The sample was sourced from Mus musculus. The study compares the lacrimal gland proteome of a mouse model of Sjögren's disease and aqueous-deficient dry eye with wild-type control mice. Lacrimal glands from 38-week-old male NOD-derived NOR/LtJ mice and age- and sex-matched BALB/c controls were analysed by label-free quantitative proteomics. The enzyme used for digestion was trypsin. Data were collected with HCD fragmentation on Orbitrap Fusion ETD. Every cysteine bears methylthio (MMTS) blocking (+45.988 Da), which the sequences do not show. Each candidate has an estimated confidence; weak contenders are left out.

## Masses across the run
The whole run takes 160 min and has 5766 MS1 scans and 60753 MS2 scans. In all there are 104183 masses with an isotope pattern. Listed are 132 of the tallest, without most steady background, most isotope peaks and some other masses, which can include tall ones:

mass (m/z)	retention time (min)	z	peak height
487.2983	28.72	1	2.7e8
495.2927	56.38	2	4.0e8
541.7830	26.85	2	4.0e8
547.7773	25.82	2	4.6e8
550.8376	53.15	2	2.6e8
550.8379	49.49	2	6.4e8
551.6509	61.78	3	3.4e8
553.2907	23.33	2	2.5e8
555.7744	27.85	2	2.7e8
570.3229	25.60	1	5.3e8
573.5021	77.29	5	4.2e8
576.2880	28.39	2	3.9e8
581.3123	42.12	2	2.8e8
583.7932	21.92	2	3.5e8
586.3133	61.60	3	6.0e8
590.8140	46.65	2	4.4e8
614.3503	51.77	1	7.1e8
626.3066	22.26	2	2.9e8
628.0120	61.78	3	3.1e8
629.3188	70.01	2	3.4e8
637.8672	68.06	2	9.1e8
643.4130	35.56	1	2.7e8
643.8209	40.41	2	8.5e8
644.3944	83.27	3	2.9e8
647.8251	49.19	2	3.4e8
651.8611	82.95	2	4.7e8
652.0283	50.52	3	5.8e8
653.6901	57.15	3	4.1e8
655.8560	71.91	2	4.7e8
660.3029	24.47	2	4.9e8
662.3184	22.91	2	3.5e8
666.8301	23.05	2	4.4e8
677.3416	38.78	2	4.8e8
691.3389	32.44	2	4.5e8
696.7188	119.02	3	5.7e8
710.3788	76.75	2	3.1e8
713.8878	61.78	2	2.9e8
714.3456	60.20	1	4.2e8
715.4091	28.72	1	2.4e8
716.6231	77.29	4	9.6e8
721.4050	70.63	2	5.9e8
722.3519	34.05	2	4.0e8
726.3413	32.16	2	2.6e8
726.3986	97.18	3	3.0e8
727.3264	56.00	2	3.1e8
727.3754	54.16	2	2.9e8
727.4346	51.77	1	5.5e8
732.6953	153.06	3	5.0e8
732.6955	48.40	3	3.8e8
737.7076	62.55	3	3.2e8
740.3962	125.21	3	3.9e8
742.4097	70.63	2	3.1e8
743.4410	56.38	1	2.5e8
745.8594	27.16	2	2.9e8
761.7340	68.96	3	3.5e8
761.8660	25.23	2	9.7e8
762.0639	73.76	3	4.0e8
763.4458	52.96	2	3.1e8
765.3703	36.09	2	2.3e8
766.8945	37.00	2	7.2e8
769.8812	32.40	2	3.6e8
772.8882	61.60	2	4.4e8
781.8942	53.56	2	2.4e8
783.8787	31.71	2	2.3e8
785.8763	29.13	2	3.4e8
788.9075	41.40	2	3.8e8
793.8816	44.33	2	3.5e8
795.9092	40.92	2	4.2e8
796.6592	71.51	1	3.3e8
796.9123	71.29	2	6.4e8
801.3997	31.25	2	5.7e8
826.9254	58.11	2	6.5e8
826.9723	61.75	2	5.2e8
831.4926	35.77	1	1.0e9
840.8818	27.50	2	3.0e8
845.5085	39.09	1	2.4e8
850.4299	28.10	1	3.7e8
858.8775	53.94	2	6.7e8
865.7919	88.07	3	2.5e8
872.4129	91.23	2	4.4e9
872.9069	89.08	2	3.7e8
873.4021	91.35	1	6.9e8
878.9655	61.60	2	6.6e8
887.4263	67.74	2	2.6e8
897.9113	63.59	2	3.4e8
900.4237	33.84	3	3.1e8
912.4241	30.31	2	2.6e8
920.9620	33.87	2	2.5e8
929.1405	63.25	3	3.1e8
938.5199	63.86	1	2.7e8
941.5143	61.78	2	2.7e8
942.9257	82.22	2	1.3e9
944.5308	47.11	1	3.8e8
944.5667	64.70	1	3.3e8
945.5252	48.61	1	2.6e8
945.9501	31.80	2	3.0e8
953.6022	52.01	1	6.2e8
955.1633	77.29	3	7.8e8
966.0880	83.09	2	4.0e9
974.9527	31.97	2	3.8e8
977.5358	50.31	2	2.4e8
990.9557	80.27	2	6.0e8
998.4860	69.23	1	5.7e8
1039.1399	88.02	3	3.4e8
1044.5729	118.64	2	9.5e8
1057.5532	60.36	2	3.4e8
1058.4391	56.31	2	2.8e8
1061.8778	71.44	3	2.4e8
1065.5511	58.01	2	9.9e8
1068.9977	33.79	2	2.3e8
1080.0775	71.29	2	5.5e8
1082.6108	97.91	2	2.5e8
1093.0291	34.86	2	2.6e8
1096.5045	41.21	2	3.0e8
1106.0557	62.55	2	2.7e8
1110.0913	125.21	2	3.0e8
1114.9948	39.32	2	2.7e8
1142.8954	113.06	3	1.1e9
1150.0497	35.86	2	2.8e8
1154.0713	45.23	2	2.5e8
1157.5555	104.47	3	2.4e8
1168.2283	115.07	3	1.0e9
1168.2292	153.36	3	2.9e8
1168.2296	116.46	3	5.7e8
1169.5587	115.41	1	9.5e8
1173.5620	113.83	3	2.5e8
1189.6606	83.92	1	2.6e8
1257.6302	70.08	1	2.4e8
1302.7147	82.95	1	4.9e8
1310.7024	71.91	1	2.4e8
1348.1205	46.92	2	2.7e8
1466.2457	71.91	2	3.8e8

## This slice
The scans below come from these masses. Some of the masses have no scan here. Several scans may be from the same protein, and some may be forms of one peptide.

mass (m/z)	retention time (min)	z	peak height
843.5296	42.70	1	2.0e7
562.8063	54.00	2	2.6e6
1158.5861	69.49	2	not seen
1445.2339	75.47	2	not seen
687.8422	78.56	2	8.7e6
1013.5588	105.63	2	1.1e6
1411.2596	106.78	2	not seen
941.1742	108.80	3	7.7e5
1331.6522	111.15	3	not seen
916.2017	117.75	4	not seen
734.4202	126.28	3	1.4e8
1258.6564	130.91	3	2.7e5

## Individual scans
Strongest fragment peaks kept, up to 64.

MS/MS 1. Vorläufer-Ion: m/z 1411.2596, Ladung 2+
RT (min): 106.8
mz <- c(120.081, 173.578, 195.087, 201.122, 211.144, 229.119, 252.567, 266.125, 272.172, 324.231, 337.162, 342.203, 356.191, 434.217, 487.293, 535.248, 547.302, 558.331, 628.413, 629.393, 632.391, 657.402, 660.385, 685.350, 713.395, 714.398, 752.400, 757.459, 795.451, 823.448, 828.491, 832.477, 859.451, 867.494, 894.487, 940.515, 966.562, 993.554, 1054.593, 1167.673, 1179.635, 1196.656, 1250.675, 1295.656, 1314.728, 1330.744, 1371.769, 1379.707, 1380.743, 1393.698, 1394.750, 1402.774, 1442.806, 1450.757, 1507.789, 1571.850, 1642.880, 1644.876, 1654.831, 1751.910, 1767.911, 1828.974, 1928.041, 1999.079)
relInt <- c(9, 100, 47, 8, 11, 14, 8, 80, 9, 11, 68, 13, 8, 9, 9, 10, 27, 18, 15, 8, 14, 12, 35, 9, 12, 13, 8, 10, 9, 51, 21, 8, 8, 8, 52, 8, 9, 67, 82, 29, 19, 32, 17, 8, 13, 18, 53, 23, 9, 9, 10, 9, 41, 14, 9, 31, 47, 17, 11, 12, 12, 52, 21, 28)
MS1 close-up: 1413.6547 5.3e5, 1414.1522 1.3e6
Best candidate: GHAAPILYAVWAEAGFLPEAELLNLR (confidence 0.99)
Interpreted peaks: 120.081 is immonium F; 195.087 is b_2; 211.144 is internal PI; 266.125 is b_3; 324.231 is internal PIL; 337.162 is b_4; 434.217 is b_5; 487.293 is internal PILY; 547.302 is b_6; 558.331 is internal PILYA; 628.413 is y_5; 632.391 is a_7; 657.402 is internal PILYAV; 660.385 is b_7; 713.395 is y_13-NH3++; 757.459 is y_6; 795.451 is a_8; 823.448 is b_8; 828.491 is y_7; 894.487 is b_9; 940.515 is y_8-NH3; 993.554 is b_10; 1054.593 is y_9; 1167.673 is y_10; 1179.635 is b_11; 1250.675 is b_12; 1314.728 is y_11; 1371.769 is y_12; 1379.707 is b_13; 1442.806 is y_13; 1450.757 is b_14; 1507.789 is b_15; 1571.850 is y_14; 1642.880 is y_15; 1654.831 is b_16; 1767.911 is b_17; 1828.974 is y_16; 1928.041 is y_17; 1999.079 is y_18

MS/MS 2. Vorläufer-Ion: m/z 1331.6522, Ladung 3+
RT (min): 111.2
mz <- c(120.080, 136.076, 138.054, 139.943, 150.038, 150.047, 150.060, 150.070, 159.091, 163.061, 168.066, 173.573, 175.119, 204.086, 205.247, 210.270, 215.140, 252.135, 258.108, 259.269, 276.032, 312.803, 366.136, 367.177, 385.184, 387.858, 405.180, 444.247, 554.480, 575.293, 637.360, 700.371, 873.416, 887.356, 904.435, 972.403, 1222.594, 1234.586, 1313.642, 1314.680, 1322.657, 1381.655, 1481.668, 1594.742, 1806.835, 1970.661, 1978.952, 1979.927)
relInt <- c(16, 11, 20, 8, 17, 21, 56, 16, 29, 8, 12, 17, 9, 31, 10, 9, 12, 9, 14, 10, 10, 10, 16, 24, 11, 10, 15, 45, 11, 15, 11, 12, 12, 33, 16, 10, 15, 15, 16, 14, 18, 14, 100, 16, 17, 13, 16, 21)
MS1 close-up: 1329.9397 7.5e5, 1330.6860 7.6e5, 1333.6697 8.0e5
Best candidate: LESLTDASSPVSVLVWTTQPWTIPANQAICYMPEAK (confidence 0.60)
Interpreted peaks: 136.076 is immonium Y; 159.091 is immonium W; 215.140 is a_2; 385.184 is internal ANQA; 444.247 is y_4; 575.293 is y_5; 887.356 is y_7; 904.435 is b_9; 1481.668 is y_13; 1594.742 is y_14; 1978.952 is y_17

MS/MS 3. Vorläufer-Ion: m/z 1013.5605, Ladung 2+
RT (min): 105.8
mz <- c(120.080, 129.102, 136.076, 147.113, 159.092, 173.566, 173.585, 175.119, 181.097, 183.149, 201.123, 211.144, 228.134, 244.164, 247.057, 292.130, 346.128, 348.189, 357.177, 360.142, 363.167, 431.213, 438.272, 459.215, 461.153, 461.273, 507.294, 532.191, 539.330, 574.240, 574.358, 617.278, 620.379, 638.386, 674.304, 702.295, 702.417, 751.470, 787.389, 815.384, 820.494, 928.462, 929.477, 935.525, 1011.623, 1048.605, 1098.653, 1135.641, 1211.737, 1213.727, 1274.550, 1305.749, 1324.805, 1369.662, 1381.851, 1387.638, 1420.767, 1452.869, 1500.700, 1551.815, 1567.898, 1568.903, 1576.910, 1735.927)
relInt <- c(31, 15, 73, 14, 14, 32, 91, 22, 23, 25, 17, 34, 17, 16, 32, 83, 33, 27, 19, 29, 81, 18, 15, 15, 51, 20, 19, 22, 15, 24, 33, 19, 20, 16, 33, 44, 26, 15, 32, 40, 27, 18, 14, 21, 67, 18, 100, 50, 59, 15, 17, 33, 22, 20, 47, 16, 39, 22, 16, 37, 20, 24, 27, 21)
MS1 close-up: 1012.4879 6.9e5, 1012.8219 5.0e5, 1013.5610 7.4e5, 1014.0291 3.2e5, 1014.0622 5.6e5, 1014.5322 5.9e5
Best candidate: IPCVDAGLISPLVQLLNSK (confidence 0.99)
Interpreted peaks: 129.102 is y_1-H2O; 147.113 is y_1; 183.149 is a_2; 211.144 is b_2; 346.128 is internal PCV; 348.189 is y_3; 357.177 is internal DAGL; 360.142 is b_3; 431.213 is a_4; 438.272 is internal PLVQ; 459.215 is b_4; 461.153 is internal PCVD; 461.273 is y_4; 532.191 is internal PCVDA; 574.240 is b_5; 574.358 is y_5; 674.304 is a_7; 702.295 is b_7; 702.417 is y_6; 787.389 is a_8; 815.384 is b_8; 928.462 is b_9; 1011.623 is y_9; 1098.653 is y_10; 1211.737 is y_11; 1324.805 is y_12; 1381.851 is y_13; 1452.869 is y_14; 1567.898 is y_15; 1568.903 is y_15 isotope

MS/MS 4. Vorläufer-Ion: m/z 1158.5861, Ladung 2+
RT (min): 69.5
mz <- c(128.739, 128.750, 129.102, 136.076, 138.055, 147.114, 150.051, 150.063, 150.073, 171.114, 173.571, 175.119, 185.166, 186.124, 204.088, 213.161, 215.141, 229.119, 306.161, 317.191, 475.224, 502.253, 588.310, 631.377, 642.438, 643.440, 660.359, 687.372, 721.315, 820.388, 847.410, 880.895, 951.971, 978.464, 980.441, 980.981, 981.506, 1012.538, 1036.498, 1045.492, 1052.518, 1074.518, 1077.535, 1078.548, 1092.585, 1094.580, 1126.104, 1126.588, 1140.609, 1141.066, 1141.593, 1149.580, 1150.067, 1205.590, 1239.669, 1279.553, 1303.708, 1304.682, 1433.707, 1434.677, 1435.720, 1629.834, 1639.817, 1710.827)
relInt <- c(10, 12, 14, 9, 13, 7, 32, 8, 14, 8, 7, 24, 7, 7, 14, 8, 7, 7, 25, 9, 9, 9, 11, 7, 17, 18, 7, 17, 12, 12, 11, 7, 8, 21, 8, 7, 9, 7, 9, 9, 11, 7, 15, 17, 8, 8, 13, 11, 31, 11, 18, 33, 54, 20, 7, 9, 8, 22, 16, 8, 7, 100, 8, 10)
Best candidate: VLSDSGKPVEVQVSAVWNDMR (confidence 0.99)
Interpreted peaks: 171.114 is internal AV; 175.119 is y_1; 185.166 is a_2; 186.124 is internal GK; 213.161 is b_2; 229.119 is internal VE; 306.161 is y_2; 502.253 is b_5; 687.372 is b_7; 721.315 is y_5; 820.388 is y_6; 978.464 is y_8; 1012.538 is b_10; 1052.518 is y_19++; 1077.535 is y_9; 1094.580 is b_11-NH3; 1149.580 is p-H2O++; 1150.067 is p-NH3++; 1205.590 is y_10; 1239.669 is b_12; 1433.707 is y_12; 1629.834 is y_14

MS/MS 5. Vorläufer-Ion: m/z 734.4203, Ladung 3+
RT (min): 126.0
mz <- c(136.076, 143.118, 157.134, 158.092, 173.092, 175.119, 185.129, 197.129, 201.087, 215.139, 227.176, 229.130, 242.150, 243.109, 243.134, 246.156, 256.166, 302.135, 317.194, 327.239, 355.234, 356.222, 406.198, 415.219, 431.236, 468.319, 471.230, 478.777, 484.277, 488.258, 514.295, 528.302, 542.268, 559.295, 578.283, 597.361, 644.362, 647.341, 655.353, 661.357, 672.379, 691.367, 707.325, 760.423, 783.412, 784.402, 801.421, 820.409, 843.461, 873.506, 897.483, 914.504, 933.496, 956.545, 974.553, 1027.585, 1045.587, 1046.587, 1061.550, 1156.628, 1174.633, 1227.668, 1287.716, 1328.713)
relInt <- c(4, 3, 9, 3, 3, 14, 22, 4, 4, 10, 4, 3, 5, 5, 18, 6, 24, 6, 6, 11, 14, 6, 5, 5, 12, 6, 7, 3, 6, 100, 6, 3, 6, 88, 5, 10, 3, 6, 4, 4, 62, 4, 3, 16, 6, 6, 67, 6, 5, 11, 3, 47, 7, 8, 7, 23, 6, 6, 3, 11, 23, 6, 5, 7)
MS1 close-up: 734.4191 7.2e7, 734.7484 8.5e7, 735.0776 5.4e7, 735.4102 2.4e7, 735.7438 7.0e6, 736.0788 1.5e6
Best candidate: LER[+0.9840]KYSSIPVIQGIVNEVR (confidence 0.20); or SALLMLCAVLLLLGTPSRGAR (confidence 0.15)
Interpreted peaks, taking the likeliest candidate: 136.076 is immonium Y; 158.092 is y_1-NH3; 175.119 is y_1; 215.139 is a_2; 243.134 is b_2; 514.295 is y_9++; 528.302 is b_4; 644.362 is b_11++; 691.367 is b_5; 897.483 is y_8-NH3; 914.504 is y_8; 1027.585 is y_9; 1156.628 is b_10-H2O; 1174.633 is b_10; 1287.716 is b_11

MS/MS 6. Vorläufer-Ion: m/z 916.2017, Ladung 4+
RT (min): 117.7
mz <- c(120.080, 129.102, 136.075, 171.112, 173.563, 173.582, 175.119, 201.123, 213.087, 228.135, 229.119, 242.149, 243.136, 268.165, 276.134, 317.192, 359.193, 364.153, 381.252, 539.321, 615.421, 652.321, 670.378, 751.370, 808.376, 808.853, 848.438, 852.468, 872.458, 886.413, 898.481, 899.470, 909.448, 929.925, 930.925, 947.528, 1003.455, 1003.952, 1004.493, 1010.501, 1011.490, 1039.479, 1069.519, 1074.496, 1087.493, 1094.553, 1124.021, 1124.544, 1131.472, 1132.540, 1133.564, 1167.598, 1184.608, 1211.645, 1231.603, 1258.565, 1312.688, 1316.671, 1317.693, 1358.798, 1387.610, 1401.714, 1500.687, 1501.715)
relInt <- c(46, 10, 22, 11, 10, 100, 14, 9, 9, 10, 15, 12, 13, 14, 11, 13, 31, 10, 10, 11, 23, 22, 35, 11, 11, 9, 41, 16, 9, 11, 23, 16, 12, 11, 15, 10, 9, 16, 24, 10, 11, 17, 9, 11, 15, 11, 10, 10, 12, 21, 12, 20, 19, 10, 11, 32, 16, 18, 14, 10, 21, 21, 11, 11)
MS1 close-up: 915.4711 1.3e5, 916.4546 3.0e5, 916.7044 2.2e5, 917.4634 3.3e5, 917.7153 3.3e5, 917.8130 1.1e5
Best candidate: IAPVASALETTFDVVAAFSGVDLEGGTCSHPLTPDK (confidence 0.90)
Interpreted peaks: 120.080 is immonium F; 129.102 is y_1-H2O; 242.149 is internal VAA; 268.165 is internal APV; 359.193 is y_3; 364.153 is internal TFD; 381.252 is b_4; 539.321 is b_6; 670.378 is y_6; 852.468 is b_9; 886.413 is y_17++; 929.925 is y_18++; 1003.455 is y_19++; 1003.952 is y_19++ isotope; 1074.496 is y_21++; 1124.021 is y_22++; 1258.565 is y_12; 1316.671 is b_13; 1387.610 is y_13; 1500.687 is y_14

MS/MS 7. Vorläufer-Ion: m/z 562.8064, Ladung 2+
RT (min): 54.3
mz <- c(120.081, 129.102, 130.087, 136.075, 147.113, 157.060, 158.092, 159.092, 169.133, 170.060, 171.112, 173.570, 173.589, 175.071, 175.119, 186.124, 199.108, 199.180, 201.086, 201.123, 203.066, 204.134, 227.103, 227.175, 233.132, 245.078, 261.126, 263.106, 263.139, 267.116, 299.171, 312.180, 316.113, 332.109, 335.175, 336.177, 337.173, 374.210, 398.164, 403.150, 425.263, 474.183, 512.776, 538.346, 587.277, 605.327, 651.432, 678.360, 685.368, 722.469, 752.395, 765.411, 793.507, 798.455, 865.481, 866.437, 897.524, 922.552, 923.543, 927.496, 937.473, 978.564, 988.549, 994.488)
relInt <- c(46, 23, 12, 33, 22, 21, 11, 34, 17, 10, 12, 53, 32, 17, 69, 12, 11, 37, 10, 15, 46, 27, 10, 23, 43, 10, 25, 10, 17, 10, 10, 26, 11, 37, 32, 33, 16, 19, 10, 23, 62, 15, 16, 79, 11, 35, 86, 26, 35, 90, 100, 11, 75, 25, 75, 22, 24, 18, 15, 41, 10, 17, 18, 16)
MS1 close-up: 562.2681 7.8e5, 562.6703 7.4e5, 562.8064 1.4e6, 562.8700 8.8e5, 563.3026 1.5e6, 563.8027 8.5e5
Best candidate: SDEAALILHR (confidence 0.99)
Interpreted peaks: 158.092 is y_1-NH3; 175.071 is a_2; 175.119 is y_1; 203.066 is b_2; 312.180 is y_2; 316.113 is internal DEA; 332.109 is b_3; 403.150 is b_4; 425.263 is y_3; 474.183 is b_5; 538.346 is y_4; 587.277 is b_6; 651.432 is y_5; 722.469 is y_6; 793.507 is y_7; 922.552 is y_8

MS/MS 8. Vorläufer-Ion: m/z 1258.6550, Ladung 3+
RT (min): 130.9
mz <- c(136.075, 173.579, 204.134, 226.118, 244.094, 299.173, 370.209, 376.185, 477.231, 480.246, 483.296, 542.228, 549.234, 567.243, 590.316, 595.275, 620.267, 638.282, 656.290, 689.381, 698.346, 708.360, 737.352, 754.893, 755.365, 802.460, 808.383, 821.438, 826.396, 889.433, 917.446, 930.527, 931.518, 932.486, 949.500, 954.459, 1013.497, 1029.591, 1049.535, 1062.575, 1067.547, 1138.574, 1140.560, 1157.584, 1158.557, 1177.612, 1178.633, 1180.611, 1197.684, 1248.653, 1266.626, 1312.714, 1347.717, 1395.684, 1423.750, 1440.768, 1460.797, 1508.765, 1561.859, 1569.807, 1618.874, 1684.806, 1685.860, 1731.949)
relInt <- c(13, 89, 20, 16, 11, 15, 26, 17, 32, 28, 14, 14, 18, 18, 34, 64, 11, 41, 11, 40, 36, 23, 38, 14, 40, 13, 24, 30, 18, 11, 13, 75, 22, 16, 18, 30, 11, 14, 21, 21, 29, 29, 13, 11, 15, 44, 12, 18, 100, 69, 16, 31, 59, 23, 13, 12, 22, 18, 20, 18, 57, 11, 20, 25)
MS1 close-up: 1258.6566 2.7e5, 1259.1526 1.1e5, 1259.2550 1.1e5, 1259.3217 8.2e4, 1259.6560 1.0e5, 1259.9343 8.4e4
Best candidate: EPQTEAVAQLAQELYNSGLLGTLVADLQLIDFEGK (confidence 0.99)
Interpreted peaks: 136.075 is immonium Y; 204.134 is y_2; 226.118 is internal PQ; 480.246 is y_4; 567.243 is b_5-H2O; 595.275 is y_5; 638.282 is b_6-H2O; 656.290 is b_6; 708.360 is y_6; 737.352 is b_7-H2O; 755.365 is b_7; 808.383 is b_8-H2O; 821.438 is y_7; 826.396 is b_8; 932.486 is y_8-NH3; 949.500 is y_8; 954.459 is b_9; 1049.535 is b_10-H2O; 1062.575 is y_9; 1067.547 is b_10; 1138.574 is b_11; 1177.612 is y_10; 1248.653 is y_11; 1266.626 is b_12; 1347.717 is y_12; 1395.684 is b_13; 1460.797 is y_13; 1508.765 is b_14; 1561.859 is y_14; 1618.874 is y_15; 1731.949 is y_16
Likely also present: ALNALCNGLIEELNQALETFEQDPAVGAIVLTGGDK, charge 3, m/z 1258.30; its peaks: 299.173 is b_3; 370.209 is b_4; 376.185 is y_4; 477.231 is y_5; 483.296 is b_5; 590.316 is y_6; 689.381 is y_7; 930.527 is y_10; 1029.591 is y_11; 1197.684 is y_13; 1312.714 is y_14; 1440.768 is y_15; 1569.807 is y_16

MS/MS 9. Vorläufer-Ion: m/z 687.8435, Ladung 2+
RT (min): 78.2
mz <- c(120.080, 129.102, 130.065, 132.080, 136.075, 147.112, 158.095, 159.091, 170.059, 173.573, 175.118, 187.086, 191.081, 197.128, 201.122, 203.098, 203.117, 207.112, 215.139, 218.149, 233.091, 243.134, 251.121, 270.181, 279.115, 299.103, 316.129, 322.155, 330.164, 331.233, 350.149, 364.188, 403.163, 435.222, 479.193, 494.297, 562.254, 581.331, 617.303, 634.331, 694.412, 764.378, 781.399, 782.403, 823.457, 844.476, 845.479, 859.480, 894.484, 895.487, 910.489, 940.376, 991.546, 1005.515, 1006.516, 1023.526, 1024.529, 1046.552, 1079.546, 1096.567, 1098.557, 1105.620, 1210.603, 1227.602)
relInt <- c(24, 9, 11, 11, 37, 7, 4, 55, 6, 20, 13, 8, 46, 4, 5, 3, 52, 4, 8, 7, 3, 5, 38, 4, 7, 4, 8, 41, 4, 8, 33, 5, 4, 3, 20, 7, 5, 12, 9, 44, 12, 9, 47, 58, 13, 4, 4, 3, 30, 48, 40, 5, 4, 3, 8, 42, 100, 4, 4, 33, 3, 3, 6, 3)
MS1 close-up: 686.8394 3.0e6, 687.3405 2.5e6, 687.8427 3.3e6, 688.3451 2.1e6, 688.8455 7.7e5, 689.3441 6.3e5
Best candidate: FMWSEISYLAK (confidence 0.99)
Interpreted peaks: 120.080 is immonium F; 129.102 is y_1-H2O; 136.075 is immonium Y; 147.112 is y_1; 159.091 is immonium W; 201.122 is y_2-NH3; 218.149 is y_2; 251.121 is a_2; 279.115 is b_2; 330.164 is internal SEI; 331.233 is y_3; 364.188 is internal ISY; 403.163 is internal WSE; 435.222 is internal SYLA; 494.297 is y_4; 581.331 is y_5; 694.412 is y_6; 823.457 is y_7; 910.489 is y_8; 1079.546 is y_9-NH3; 1096.567 is y_9; 1227.602 is y_10
Likely also present: YWEIFPNTFR, charge 2, m/z 686.84; its peaks: 175.118 is y_1; 350.149 is b_2; 479.193 is b_3; 634.331 is y_5; 781.399 is y_6; 894.484 is y_7; 1023.526 is y_8

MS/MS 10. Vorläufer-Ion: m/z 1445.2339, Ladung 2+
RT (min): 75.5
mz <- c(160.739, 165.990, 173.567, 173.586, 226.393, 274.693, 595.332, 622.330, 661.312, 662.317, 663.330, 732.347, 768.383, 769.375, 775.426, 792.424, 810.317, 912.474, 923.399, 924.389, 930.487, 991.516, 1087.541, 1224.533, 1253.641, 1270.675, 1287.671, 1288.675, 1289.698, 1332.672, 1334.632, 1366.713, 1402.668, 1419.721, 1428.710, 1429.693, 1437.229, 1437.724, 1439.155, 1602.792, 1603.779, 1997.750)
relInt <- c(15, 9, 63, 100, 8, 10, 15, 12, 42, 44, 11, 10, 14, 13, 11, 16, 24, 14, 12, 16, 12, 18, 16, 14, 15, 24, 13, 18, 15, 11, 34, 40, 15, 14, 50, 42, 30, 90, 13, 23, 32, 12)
Best candidate: QVASHVGLHSASIPGILALDLCPSDTNK (confidence 0.60)
Interpreted peaks: 622.330 is b_6; 661.312 is y_6; 662.317 is b_7-NH3; 792.424 is b_8; 810.317 is y_7; 912.474 is b_9-NH3; 923.399 is y_8; 1270.675 is b_13-NH3; 1287.671 is b_13; 1288.675 is b_13 isotope; 1366.713 is b_14-H2O; 1602.792 is y_15

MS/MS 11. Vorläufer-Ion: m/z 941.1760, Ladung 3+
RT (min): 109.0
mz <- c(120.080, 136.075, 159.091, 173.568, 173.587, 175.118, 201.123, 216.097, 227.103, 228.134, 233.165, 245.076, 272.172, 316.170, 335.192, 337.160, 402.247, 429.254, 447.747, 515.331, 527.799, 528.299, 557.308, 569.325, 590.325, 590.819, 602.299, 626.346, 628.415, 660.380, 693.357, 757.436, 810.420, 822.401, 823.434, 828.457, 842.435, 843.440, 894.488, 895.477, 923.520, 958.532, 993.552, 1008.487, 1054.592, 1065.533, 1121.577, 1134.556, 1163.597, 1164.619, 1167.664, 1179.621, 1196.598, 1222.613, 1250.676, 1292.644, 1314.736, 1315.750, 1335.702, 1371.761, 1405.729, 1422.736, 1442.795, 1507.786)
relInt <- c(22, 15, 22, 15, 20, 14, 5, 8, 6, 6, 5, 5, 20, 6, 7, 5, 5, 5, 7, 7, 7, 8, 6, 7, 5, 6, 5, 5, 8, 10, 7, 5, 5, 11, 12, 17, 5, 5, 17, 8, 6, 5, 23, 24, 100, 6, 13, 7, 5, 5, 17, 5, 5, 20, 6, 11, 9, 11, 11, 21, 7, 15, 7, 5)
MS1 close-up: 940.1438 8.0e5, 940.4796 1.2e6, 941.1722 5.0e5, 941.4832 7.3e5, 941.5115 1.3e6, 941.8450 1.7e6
Same neutral mass as scan 1, in a different charge state, but 2 min later. Recurring here: that scan's b_12, b_15, y_5, y_9, y_10, y_11, y_12 and y_13.
Best candidate: GHAAPILYAVWAEAGFLPEAELLNLR (confidence 0.99)
Interpreted peaks: 120.080 is immonium F; 136.075 is immonium Y; 159.091 is immonium W; 175.118 is y_1; 227.103 is internal PE; 228.134 is internal LN; 337.160 is b_4; 402.247 is y_3; 447.747 is b_9++; 515.331 is y_4; 527.799 is y_9++; 528.299 is y_9++ isotope; 590.325 is b_11++; 628.415 is y_5; 660.380 is b_7; 823.434 is b_8; 894.488 is b_9; 993.552 is b_10; 1054.592 is y_9; 1167.664 is y_10; 1179.621 is b_11; 1250.676 is b_12; 1314.736 is y_11; 1315.750 is y_11 isotope; 1371.761 is y_12; 1442.795 is y_13; 1507.786 is b_15

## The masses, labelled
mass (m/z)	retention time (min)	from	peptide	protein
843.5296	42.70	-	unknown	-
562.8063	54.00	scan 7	SDEAALILHR	Man2a1
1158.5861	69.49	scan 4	VLSDSGKPVEVQVSAVWNDMR	Man2a1
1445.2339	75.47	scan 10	QVASHVGLHSASIPGILALDLCPSDTNK (uncertain)	Prpf19, if the peptide is right
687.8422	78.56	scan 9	FMWSEISYLAK	Man2a1
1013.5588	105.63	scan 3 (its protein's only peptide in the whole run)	IPCVDAGLISPLVQLLNSK	Rap1gds1 (rests on one peptide)
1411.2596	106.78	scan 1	GHAAPILYAVWAEAGFLPEAELLNLR	Tkt
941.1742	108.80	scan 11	GHAAPILYAVWAEAGFLPEAELLNLR	Tkt
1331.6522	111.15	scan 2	LESLTDASSPVSVLVWTTQPWTIPANQAICYMPEAK (uncertain)	Iars2, if the peptide is right
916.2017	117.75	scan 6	IAPVASALETTFDVVAAFSGVDLEGGTCSHPLTPDK	Iars2
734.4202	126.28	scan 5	LER[+0.9840]KYSSIPVIQGIVNEVR (only a guess)	Cog8, if the peptide is right
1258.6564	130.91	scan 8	EPQTEAVAQLAQELYNSGLLGTLVADLQLIDFEGK	Cab39

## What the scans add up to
- Scans 4, 7 and 9: 3 peptides of Alpha-mannosidase 2 (Man2a1, P27046). These scans cover residues 210-220, 675-695 and 1067-1076 of its 1150 residues.